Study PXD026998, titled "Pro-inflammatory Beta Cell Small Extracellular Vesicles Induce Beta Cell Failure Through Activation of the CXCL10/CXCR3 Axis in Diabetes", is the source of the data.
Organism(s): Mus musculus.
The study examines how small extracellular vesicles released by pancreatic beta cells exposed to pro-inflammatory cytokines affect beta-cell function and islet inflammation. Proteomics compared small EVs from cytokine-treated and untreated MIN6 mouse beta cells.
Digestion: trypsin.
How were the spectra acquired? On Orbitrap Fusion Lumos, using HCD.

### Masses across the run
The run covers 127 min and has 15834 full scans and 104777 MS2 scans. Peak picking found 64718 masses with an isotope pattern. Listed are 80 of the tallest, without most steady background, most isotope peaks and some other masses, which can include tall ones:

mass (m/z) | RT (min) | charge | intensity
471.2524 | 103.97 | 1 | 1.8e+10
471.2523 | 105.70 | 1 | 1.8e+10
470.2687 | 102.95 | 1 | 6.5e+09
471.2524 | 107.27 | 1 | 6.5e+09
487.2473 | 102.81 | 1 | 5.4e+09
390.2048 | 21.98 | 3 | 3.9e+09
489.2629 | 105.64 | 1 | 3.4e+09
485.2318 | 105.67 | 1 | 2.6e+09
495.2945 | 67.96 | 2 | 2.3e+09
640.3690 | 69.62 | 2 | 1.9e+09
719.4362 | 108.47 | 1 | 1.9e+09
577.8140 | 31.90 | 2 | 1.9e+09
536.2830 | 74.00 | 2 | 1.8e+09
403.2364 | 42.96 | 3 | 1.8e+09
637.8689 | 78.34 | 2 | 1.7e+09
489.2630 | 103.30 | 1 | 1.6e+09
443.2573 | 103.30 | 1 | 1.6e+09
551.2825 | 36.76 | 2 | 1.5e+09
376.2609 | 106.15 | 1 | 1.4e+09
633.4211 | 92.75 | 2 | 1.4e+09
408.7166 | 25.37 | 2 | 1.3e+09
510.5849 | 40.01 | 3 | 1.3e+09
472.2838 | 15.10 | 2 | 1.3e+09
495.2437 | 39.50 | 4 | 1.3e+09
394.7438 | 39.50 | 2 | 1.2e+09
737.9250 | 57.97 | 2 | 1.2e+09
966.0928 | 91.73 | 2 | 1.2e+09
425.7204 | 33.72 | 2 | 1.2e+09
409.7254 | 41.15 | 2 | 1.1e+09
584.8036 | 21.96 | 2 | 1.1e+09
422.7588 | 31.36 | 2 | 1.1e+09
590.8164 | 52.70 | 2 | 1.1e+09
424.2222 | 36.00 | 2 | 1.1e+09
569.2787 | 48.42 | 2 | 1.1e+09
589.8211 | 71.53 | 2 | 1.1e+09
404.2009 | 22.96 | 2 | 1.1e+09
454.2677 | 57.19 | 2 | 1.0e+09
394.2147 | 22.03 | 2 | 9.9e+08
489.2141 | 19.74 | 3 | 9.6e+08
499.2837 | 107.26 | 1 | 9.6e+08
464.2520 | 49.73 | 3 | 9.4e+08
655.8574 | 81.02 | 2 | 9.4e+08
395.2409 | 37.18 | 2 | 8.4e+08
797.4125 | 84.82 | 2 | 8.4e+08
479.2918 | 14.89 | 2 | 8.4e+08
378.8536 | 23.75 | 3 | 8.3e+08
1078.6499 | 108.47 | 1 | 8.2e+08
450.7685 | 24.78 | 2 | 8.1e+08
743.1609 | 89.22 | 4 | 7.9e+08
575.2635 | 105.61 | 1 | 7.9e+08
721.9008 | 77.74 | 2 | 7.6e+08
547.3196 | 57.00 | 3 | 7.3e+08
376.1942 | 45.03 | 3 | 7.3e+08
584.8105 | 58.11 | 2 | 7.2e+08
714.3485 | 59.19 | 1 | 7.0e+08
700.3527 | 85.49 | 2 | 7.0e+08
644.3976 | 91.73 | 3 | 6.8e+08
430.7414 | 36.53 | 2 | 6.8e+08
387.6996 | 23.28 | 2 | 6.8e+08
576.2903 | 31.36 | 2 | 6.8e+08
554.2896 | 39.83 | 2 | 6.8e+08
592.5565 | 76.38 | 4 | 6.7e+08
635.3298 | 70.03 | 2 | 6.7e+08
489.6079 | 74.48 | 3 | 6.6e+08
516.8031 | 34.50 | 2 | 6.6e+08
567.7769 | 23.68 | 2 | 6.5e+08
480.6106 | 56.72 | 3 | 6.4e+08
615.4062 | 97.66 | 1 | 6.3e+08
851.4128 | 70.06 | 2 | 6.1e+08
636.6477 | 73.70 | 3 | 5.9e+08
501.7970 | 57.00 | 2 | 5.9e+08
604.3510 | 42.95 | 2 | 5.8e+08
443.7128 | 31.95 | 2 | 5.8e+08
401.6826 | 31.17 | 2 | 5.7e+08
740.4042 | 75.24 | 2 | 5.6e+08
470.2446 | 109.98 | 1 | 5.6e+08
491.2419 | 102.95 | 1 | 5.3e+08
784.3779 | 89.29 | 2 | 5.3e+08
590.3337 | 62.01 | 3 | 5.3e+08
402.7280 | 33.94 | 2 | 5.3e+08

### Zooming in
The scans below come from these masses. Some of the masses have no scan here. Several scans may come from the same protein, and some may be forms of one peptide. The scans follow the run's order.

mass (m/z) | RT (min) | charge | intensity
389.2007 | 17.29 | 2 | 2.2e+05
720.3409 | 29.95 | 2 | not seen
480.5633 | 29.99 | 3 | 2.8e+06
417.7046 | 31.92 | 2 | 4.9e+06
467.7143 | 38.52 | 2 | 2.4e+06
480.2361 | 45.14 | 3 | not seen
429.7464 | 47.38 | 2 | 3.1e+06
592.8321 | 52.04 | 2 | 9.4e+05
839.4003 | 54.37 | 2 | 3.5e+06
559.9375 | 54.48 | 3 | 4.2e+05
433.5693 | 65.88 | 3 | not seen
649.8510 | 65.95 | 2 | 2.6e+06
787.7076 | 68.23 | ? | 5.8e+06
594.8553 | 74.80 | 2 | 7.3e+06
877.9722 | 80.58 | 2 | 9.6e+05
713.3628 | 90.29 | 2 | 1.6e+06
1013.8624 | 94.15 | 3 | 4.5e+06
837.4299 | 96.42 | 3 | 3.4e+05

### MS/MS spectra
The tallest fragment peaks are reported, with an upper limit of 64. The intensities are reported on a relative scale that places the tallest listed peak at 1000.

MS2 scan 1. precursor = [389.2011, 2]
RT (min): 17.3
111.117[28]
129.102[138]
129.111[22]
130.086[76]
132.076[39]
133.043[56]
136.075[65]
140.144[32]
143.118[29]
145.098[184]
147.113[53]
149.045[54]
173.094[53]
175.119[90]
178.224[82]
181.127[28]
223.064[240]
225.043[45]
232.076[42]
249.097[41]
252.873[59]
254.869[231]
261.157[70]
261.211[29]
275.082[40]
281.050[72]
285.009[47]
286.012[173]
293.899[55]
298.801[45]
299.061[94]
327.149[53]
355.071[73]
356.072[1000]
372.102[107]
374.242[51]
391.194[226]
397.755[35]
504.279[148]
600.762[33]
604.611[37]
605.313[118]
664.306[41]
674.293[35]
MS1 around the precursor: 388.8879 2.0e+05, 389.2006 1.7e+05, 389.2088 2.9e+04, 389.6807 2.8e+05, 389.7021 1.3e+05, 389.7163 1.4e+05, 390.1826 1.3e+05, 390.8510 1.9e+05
ID: TAC[+57.0215]AINK
Confidence: 40%
Competing matches: another sequence or form 60%
Source protein: Protein FAM98B (Fam98b, Q80VD1) (or a close relative), if the peptide is right
Annotated peaks: y1-H2O at 129.102 | y1-NH3 at 130.086 | immonium C(cam) at 133.043 | a2 at 145.098 | y1 at 147.113 | b2 at 173.094 | y2 at 261.157 | y3 at 374.242 | y5 at 605.313

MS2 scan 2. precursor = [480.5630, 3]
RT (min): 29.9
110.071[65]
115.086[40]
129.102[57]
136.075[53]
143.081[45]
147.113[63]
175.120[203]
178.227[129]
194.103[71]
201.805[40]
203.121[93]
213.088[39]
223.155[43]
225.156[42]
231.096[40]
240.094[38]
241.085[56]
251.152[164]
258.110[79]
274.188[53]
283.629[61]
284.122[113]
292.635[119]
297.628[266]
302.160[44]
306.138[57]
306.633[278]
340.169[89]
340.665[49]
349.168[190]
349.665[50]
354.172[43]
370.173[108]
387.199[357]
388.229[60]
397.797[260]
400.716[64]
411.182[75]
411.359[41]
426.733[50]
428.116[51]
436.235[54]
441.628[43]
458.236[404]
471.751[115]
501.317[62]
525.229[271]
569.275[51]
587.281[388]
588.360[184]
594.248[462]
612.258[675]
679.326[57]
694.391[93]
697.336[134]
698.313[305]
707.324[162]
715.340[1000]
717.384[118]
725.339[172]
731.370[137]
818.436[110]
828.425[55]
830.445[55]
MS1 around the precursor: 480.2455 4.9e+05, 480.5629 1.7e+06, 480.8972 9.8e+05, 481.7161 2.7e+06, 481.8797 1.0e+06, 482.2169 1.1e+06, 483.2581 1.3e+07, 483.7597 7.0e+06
ID: HLC[+57.0215]NSIQEAPDR
Confidence: 99%
Source protein: DNA segment, Chr 17, human D6S56E 5 (D17H6S56E-5, A0ABJ3HKP8)
Annotated peaks: immonium H at 110.071 | y1 at 175.120 | y3^2 at 194.103 | internal PD at 213.088 | a2 at 223.155 | b2 at 251.152 | internal QE at 258.110 | b5-H2O^2 at 297.628 | b5^2 at 306.633 | y6-H2O^2 at 349.168 | y6-NH3^2 at 349.665 | b6-H2O^2 at 354.172 | y3-NH3 at 370.173 | y3 at 387.199 | b3 at 411.182 | y4 at 458.236 | b4 at 525.229 | y5-H2O at 569.275 | y5 at 587.281 | b5-H2O at 594.248 | b5 at 612.258 | y6-H2O at 697.336 | y6-NH3 at 698.313 | b6-H2O at 707.324 | y6 at 715.340 | b6 at 725.339 | y7 at 828.425

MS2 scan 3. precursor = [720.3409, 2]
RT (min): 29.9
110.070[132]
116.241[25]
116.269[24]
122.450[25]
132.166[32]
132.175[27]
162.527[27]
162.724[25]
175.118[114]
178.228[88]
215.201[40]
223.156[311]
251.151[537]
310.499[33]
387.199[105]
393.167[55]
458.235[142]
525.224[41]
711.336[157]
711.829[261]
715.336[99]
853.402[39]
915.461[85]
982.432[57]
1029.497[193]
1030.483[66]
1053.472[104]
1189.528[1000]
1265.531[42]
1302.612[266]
The same neutral mass as scan 2, in a different charge state and at about the same time. Shared peaks include that scan's b2, b4, y1, y3, y4 and y6.
ID: HLC[+57.0215]NSIQEAPDR
Confidence: 99%
Source protein: DNA segment, Chr 17, human D6S56E 5 (D17H6S56E-5, A0ABJ3HKP8)
Annotated peaks: immonium H at 110.070 | y1 at 175.118 | a2 at 223.156 | b2 at 251.151 | y3 at 387.199 | b3-H2O at 393.167 | y4 at 458.235 | b4 at 525.224 | prec-H2O^2 at 711.336 | prec-NH3^2 at 711.829 | y6 at 715.336 | b7 at 853.402 | y8 at 915.461 | b8 at 982.432 | y9 at 1029.497 | b9 at 1053.472 | y10 at 1189.528 | y11 at 1302.612

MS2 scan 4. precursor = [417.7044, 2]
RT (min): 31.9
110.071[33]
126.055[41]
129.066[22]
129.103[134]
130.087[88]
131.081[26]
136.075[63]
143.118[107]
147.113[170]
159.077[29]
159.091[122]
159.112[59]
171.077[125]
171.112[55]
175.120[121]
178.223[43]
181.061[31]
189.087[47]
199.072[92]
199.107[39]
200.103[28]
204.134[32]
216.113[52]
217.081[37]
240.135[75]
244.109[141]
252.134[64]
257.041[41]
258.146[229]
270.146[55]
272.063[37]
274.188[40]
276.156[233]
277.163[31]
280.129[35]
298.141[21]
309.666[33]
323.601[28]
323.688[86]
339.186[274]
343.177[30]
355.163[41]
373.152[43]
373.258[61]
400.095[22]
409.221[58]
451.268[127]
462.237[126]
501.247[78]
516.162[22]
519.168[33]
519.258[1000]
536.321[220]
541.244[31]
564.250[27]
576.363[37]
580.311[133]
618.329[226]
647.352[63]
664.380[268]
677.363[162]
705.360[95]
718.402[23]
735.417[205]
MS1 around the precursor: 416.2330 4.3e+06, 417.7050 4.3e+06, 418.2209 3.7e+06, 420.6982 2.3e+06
ID: ESVGWEK
Confidence: 99%
Source protein: DNA segment, Chr 17, human D6S56E 5 (D17H6S56E-5, A0ABJ3HKP8)
Annotated peaks: y1-H2O at 129.103 | y1-NH3 at 130.087 | y1 at 147.113 | immonium W at 159.091 | a2 at 189.087 | b2-H2O at 199.072 | internal GW-CO at 216.113 | b2 at 217.081 | internal GW at 244.109 | y2-H2O at 258.146 | y2 at 276.156 | b3-H2O at 298.141 | y5^2 at 309.666 | internal VGW at 343.177 | b4-H2O at 355.163 | internal GWE at 373.152 | y3 at 462.237 | y4-H2O at 501.247 | y4 at 519.258 | b5-H2O at 541.244 | y5 at 618.329 | y6 at 705.360

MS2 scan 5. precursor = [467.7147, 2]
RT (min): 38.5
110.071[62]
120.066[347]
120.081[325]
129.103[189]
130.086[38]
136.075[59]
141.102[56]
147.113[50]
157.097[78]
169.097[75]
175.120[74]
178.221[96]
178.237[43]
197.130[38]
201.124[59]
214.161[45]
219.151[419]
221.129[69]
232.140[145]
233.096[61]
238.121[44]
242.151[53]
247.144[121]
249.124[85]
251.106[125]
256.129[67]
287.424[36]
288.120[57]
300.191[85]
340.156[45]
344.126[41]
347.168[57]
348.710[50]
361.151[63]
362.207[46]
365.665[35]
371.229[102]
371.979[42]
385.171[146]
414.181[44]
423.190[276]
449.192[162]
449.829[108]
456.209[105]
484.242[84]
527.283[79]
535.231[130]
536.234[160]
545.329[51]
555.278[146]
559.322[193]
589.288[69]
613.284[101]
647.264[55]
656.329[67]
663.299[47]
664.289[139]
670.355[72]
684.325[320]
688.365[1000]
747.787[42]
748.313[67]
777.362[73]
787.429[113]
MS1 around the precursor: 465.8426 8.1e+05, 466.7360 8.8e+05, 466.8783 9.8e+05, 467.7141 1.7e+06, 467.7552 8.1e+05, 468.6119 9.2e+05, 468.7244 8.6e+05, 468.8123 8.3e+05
ID: APSAEVEMT
Confidence: 99%
Annotated peaks: y1 at 120.066 | a2 at 141.102 | b2 at 169.097 | y2-H2O at 233.096 | b3-H2O at 238.121 | y2 at 251.106 | b3 at 256.129 | b5 at 456.209 | a6 at 527.283 | b6 at 555.278 | a7 at 656.329 | b7 at 684.325 | y7-H2O at 748.313

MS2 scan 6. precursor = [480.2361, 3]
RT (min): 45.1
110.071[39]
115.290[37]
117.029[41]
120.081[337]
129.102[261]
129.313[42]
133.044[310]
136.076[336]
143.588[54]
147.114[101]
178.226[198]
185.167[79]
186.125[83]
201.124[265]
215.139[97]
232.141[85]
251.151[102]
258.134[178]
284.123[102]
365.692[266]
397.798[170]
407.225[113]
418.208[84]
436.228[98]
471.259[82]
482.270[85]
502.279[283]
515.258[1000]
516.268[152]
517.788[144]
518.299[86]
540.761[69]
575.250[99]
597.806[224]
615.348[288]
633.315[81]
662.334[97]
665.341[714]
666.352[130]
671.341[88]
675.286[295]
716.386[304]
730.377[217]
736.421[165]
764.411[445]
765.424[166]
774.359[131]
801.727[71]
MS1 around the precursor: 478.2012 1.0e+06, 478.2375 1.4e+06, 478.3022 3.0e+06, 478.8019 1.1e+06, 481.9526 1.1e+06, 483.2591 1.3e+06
ID: RTPFYVC[+57.0215]PGEGR
Confidence: 99%
Source protein: DNA segment, Chr 17, human D6S56E 5 (D17H6S56E-5, A0ABJ3HKP8)
Annotated peaks: immonium F at 120.081 | immonium C(cam) at 133.044 | immonium Y at 136.076 | y2 at 232.141 | y5^2 at 258.134 | internal PGE at 284.123 | y4 at 418.208 | b4 at 502.279 | y5 at 515.258 | b5 at 665.341 | y6 at 675.286 | a6 at 736.421 | b6 at 764.411 | y7 at 774.359

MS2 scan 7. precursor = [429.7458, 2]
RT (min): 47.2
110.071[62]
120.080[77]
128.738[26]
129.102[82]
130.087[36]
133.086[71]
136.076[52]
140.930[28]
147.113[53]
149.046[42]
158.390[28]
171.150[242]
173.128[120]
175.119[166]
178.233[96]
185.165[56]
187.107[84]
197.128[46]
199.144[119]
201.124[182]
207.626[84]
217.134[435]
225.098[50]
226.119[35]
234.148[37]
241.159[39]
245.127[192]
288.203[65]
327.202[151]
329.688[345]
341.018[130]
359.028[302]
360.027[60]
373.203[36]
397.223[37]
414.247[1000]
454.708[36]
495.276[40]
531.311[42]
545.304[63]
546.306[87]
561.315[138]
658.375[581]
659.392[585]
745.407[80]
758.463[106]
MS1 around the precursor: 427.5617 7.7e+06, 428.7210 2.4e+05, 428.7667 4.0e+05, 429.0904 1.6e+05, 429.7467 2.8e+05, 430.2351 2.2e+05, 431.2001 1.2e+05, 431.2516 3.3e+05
ID: LSPFPAAR
Confidence: 80%
Competing matches: another sequence or form 20%
Source protein: DNA segment, Chr 17, human D6S56E 5 (D17H6S56E-5, A0ABJ3HKP8), if the peptide is right
Annotated peaks: immonium F at 120.080 | a2 at 173.128 | y1 at 175.119 | b2 at 201.124 | y4^2 at 207.626 | internal PF-CO at 217.134 | internal PF at 245.127 | y6^2 at 329.688 | y7^2 at 373.203 | y4-NH3 at 397.223 | y4 at 414.247 | y5 at 561.315 | y6 at 658.375 | y7 at 745.407

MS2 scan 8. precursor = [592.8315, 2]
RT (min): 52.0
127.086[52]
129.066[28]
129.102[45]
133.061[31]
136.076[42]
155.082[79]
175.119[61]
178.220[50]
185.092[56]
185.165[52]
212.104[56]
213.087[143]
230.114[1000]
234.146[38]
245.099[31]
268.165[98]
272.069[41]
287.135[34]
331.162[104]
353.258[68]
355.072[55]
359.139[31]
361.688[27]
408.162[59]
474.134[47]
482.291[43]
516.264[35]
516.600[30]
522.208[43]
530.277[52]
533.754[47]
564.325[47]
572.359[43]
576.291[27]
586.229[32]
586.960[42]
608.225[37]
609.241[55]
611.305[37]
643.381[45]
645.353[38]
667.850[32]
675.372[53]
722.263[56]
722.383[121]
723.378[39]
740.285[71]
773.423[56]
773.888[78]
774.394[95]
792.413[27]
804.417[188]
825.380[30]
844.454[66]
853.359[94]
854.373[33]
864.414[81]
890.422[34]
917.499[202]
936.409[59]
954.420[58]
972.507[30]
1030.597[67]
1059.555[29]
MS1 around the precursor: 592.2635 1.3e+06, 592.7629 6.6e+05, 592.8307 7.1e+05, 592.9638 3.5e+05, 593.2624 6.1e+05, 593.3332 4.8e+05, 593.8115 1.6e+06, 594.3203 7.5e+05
ID: GPLLEEQALSK
Confidence: 99%
Source protein: Protein FAM98B (Fam98b, Q80VD1)
Annotated peaks: a2 at 127.086 | y1-H2O at 129.102 | b2 at 155.082 | y2 at 234.146 | b3 at 268.165 | y10^2 at 564.325 | y6 at 675.372 | y7 at 804.417 | y8 at 917.499 | y9 at 1030.597

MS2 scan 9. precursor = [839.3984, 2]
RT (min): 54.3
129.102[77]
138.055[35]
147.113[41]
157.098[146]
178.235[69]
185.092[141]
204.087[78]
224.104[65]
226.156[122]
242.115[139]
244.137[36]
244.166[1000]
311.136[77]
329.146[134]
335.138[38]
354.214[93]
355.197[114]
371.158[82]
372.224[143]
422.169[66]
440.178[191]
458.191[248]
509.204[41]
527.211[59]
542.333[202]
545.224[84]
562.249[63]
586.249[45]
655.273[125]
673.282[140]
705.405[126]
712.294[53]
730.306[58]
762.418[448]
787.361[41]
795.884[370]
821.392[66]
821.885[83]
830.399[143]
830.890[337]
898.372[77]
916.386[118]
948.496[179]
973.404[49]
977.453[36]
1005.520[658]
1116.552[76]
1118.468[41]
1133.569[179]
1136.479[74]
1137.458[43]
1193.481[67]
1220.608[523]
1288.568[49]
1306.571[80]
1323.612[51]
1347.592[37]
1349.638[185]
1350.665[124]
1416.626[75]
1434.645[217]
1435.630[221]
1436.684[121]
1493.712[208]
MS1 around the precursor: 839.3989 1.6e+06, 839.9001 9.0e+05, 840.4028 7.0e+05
ID: SPGSESQGWGYGLQPK
Confidence: 99%
Source protein: DNA segment, Chr 17, human D6S56E 5 (D17H6S56E-5, A0ABJ3HKP8)
Annotated peaks: y1-H2O at 129.102 | y1 at 147.113 | a2 at 157.098 | b2 at 185.092 | b3-H2O at 224.104 | y2-H2O at 226.156 | b3 at 242.115 | y2 at 244.166 | b4-H2O at 311.136 | b4 at 329.146 | y3-H2O at 354.214 | y3-NH3 at 355.197 | internal PGSE at 371.158 | y3 at 372.224 | b5-H2O at 440.178 | b5 at 458.191 | b6-H2O at 527.211 | y5 at 542.333 | b6 at 545.224 | internal PGSESQ at 586.249 | b7-H2O at 655.273 | b7 at 673.282 | y6 at 705.405 | b8-H2O at 712.294 | b8 at 730.306 | y7 at 762.418 | y15-NH3^2 at 787.361 | y15^2 at 795.884 | prec-H2O^2 at 830.399 | prec-NH3^2 at 830.890 | b9-H2O at 898.372 | b9 at 916.386 | y8 at 948.496 | b10 at 973.404 | y9 at 1005.520 | y10-NH3 at 1116.552 | b11-H2O at 1118.468 | y10 at 1133.569 | b11 at 1136.479 | b12 at 1193.481 | y11 at 1220.608 | b13-H2O at 1288.568 | b13 at 1306.571 | y12 at 1349.638 | b14-H2O at 1416.626 | b14 at 1434.645 | y13 at 1436.684 | y14 at 1493.712

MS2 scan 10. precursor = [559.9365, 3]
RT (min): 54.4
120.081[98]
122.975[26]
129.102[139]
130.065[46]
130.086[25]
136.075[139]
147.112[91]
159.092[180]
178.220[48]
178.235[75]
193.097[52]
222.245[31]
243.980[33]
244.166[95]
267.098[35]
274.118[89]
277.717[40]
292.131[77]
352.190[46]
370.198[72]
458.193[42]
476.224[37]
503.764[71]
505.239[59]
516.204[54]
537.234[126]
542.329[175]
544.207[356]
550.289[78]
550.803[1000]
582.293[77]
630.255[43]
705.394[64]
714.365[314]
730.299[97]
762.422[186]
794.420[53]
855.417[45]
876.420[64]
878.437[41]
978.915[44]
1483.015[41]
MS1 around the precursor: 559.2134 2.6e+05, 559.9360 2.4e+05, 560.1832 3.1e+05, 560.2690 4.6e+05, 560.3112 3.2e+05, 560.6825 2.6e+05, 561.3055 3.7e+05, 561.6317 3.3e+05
The same neutral mass as scan 9, at another charge and at about the same time. Recurring here: that scan's b5, b8, y1, y2, y5, y6 and y7.
ID: SPGSESQGWGYGLQPK
Confidence: 90%
Source protein: DNA segment, Chr 17, human D6S56E 5 (D17H6S56E-5, A0ABJ3HKP8)
Annotated peaks: y1-H2O at 129.102 | y1-NH3 at 130.086 | immonium Y at 136.075 | y1 at 147.112 | immonium W at 159.092 | y2 at 244.166 | b5 at 458.193 | y5 at 542.329 | y6 at 705.394 | b8 at 730.299 | y7 at 762.422

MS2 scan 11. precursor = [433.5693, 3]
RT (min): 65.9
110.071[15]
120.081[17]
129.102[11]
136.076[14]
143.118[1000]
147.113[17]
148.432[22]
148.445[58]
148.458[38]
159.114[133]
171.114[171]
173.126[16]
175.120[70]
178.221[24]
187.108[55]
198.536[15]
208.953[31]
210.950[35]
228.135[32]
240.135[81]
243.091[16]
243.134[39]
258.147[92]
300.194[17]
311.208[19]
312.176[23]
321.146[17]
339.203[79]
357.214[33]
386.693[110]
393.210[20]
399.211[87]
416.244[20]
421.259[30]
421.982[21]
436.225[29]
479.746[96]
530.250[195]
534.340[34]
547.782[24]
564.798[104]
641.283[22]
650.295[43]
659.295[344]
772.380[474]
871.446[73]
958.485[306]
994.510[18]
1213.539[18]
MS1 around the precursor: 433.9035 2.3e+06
ID: GLGISVLEMSHR
Confidence: 50%
Competing matches: GIGISVLEMSHR 50%
Source protein: Phosphoserine aminotransferase (Psat1, Q99K85)
Annotated peaks for the first candidate: immonium H at 110.071 | a2 at 143.118 | internal SV-CO at 159.114 | b2 at 171.114 | y1 at 175.120 | internal SV at 187.108 | b3 at 228.135 | internal GIS-H2O at 240.135 | internal LE at 243.134 | internal GIS at 258.147 | internal ISV at 300.194 | y2 at 312.176 | y5-H2O^2 at 321.146 | internal GISV at 357.214 | y6^2 at 386.693 | y3 at 399.211 | y7^2 at 436.225 | y8^2 at 479.746 | y4 at 530.250 | y10^2 at 564.798 | y5-H2O at 641.283 | y5 at 659.295 | y6 at 772.380 | y7 at 871.446 | y8 at 958.485

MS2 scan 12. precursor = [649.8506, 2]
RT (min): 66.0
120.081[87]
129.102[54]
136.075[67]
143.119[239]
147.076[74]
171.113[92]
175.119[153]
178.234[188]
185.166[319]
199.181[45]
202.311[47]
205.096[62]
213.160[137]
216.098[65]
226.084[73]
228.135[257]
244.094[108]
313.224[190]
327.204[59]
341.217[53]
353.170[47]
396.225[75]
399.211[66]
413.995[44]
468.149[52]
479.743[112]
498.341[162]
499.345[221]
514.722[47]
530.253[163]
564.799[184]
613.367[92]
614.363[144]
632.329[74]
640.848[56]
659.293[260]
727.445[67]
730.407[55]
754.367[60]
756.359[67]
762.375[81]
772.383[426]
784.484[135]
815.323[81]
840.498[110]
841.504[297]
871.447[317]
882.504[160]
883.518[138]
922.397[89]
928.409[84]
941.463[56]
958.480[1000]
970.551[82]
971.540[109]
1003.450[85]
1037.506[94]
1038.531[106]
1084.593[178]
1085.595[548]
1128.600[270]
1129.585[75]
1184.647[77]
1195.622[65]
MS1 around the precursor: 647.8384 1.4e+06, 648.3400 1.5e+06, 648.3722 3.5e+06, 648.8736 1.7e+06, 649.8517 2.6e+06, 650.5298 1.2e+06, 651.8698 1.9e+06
ID: GLGISVLEMSHR
Confidence: 50%
Competing matches: GIGISVLEMSHR 50%
Source protein: Phosphoserine aminotransferase (Psat1, Q99K85)
Annotated peaks for the first candidate: a2 at 143.119 | b2 at 171.113 | y1 at 175.119 | b3 at 228.135 | a4 at 313.224 | b4 at 341.217 | y3 at 399.211 | y8^2 at 479.743 | y4 at 530.253 | y10^2 at 564.799 | prec-H2O^2 at 640.848 | y5 at 659.293 | y6-H2O at 754.367 | y6 at 772.383 | y7 at 871.447 | y8-NH3 at 941.463 | y8 at 958.480 | y10 at 1128.600
Another precursor seems to contribute: IVNEGGIDPLLR (2+), giving b2 at 213.160 | b3 at 327.204 | y4 at 498.341 | y5 at 613.367 | y8 at 840.498

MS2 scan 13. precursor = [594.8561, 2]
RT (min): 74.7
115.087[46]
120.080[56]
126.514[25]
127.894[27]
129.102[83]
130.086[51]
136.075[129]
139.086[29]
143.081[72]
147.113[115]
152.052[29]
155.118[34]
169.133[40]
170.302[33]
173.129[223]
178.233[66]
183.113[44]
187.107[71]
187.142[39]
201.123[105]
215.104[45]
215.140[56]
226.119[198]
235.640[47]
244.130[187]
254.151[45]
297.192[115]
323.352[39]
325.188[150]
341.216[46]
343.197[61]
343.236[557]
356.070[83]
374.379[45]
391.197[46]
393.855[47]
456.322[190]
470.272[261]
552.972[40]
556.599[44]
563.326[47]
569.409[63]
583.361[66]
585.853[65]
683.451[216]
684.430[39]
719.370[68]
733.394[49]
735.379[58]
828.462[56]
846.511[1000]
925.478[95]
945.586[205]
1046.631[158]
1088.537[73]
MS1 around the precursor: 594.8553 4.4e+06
ID: AATVYNLLPVK
Confidence: 99%
Annotated peaks: a2 at 115.087 | y1-H2O at 129.102 | y1-NH3 at 130.086 | immonium Y at 136.075 | b2 at 143.081 | y1 at 147.113 | internal TV-CO at 173.129 | internal TV-H2O at 183.113 | internal TV at 201.123 | b3-H2O at 226.119 | b3 at 244.130 | b4-H2O at 325.188 | b4 at 343.197 | y3 at 343.236 | y4 at 456.322 | y5 at 569.409 | prec-H2O^2 at 585.853 | y6 at 683.451 | b7 at 733.394 | b8-H2O at 828.462 | y7 at 846.511 | y8 at 945.586 | y9 at 1046.631

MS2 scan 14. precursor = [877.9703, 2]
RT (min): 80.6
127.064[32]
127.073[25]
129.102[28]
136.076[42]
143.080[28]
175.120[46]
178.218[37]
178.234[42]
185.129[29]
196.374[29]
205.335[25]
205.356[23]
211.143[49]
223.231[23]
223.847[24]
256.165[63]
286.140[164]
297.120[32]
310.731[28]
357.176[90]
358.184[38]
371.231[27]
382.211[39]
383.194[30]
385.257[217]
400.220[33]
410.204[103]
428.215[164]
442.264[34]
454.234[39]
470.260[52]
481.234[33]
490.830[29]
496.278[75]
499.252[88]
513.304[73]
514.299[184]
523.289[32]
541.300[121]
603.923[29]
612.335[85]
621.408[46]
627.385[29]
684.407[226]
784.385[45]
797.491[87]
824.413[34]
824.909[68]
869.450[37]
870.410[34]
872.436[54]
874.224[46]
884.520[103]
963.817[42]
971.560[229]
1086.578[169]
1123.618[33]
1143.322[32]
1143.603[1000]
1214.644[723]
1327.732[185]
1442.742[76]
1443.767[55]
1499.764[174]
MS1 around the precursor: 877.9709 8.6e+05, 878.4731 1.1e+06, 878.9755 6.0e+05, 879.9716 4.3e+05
ID: AALGDLAGDSSLGLEPLR
Confidence: 99%
Source protein: E3 ubiquitin-protein ligase RNF130 (Rnf130, Q8VEM1)
Annotated peaks: b2 at 143.080 | y1 at 175.120 | internal AL at 185.129 | internal PL at 211.143 | b3 at 256.165 | internal LGD at 286.140 | internal ALGD at 357.176 | internal SLGL at 371.231 | y3 at 385.257 | a5 at 400.220 | b5-H2O at 410.204 | b5 at 428.215 | a6 at 513.304 | y4 at 514.299 | b6-H2O at 523.289 | b6 at 541.300 | b7 at 612.335 | y5 at 627.385 | y6 at 684.407 | b9 at 784.385 | y7 at 797.491 | prec-NH3^2 at 869.450 | y8 at 884.520 | y9 at 971.560 | y10 at 1086.578 | y11 at 1143.603 | y12 at 1214.644 | y13 at 1327.732 | y14 at 1442.742 | y15 at 1499.764

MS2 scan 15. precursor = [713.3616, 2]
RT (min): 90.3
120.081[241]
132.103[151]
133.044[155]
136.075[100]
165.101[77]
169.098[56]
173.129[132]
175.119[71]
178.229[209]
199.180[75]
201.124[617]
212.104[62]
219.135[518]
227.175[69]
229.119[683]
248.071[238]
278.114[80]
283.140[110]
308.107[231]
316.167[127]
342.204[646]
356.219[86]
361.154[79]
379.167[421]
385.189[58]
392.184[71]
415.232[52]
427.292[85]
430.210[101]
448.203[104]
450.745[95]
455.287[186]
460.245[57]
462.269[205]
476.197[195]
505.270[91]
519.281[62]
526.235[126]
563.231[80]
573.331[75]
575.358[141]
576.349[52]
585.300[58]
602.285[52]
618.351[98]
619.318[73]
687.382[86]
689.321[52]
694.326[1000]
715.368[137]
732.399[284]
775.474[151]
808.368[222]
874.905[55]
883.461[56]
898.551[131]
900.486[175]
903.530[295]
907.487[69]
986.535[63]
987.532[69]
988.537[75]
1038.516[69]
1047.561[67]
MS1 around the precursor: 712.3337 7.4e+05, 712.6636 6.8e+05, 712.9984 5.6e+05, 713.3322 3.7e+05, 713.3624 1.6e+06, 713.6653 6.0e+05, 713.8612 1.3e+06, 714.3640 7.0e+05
ID: VELLYNPAFC[+57.0215]SL
Confidence: 99%
Annotated peaks: immonium F at 120.081 | y1 at 132.103 | immonium C(cam) at 133.044 | immonium Y at 136.075 | internal PA at 169.098 | internal LL-CO at 199.180 | a2 at 201.124 | internal NP at 212.104 | y2 at 219.135 | internal LL at 227.175 | b2 at 229.119 | internal C[+57.0215]S at 248.071 | internal YN at 278.114 | internal NPA at 283.140 | internal FC[+57.0215] at 308.107 | internal PAF at 316.167 | b3 at 342.204 | internal ELL at 356.219 | y3-H2O at 361.154 | y3 at 379.167 | a4 at 427.292 | internal NPAF at 430.210 | b4 at 455.287 | internal PAFC[+57.0215] at 476.197 | internal ELLY at 519.281 | y4 at 526.235 | internal PAFC[+57.0215]S at 563.231 | b5 at 618.351 | y6 at 694.326 | b6-NH3 at 715.368 | b6 at 732.399 | y7 at 808.368 | b8-NH3 at 883.461 | b8 at 900.486 | b9 at 1047.561

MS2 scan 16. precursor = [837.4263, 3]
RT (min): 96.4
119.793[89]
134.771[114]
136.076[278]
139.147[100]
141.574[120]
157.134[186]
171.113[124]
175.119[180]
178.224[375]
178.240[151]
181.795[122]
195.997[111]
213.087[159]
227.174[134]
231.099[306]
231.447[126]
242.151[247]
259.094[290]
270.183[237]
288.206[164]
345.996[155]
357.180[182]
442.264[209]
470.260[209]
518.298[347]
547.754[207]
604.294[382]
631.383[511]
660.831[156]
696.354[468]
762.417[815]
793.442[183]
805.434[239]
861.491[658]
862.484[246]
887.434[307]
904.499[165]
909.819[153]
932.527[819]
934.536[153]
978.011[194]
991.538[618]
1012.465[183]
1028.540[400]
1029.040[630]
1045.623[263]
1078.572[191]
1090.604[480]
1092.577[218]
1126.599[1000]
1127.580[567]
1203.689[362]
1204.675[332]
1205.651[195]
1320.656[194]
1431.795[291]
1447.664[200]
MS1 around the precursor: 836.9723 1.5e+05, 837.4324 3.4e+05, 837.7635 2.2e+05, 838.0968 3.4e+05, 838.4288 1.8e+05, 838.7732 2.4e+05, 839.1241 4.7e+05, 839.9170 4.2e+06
ID: EEPVTMTHPGTGDIIAVMITELR
Confidence: 99%
Source protein: E3 ubiquitin-protein ligase RNF130 (Rnf130, Q8VEM1)
Annotated peaks: internal AV at 171.113 | y1 at 175.119 | a2 at 231.099 | b2 at 259.094 | y2 at 288.206 | y4 at 518.298 | y5 at 631.383 | y6 at 762.417 | y15^2 at 793.442 | y7 at 861.491 | y8 at 932.527 | y18^2 at 978.011 | y19^2 at 1028.540 | y19^2 iso1 at 1029.040 | y9 at 1045.623 | y21^2 at 1126.599 | y13 at 1431.795 | b14-H2O at 1447.664

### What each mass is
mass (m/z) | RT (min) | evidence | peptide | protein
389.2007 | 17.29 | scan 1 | TAC[+57.0215]AINK (only a guess) | Fam98b (or a close relative), if the peptide is right
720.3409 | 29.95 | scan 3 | HLC[+57.0215]NSIQEAPDR | D17H6S56E-5
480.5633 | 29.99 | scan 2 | HLC[+57.0215]NSIQEAPDR | D17H6S56E-5
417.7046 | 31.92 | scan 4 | ESVGWEK | D17H6S56E-5
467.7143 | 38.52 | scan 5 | APSAEVEMT | -
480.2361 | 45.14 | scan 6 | RTPFYVC[+57.0215]PGEGR | D17H6S56E-5
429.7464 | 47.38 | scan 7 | LSPFPAAR (uncertain) | D17H6S56E-5, if the peptide is right
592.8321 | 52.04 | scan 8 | GPLLEEQALSK | Fam98b
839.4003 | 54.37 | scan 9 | SPGSESQGWGYGLQPK | D17H6S56E-5
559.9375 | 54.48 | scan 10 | SPGSESQGWGYGLQPK | D17H6S56E-5
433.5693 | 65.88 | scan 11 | GLGISVLEMSHR (I or L uncertain) | Psat1
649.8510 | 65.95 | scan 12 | GLGISVLEMSHR (I or L uncertain) | Psat1
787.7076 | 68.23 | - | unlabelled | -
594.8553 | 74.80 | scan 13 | AATVYNLLPVK | -
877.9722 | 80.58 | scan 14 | AALGDLAGDSSLGLEPLR | Rnf130
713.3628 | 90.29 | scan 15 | VELLYNPAFC[+57.0215]SL | -
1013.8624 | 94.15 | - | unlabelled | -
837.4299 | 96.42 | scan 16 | EEPVTMTHPGTGDIIAVMITELR | Rnf130

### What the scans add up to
- Scans 2, 3, 4, 6, 9 and 10: 4 peptides of DNA segment, Chr 17, human D6S56E 5 (D17H6S56E-5, A0ABJ3HKP8). These scans cover residues 146-157, 200-215, 242-248 and 393-404 of its 621 residues. Scan 7 may belong here too.
- Scans 14 and 16: 2 peptides of E3 ubiquitin-protein ligase RNF130 (Rnf130, Q8VEM1). These scans cover residues 139-161 and 341-358 of its 419 residues.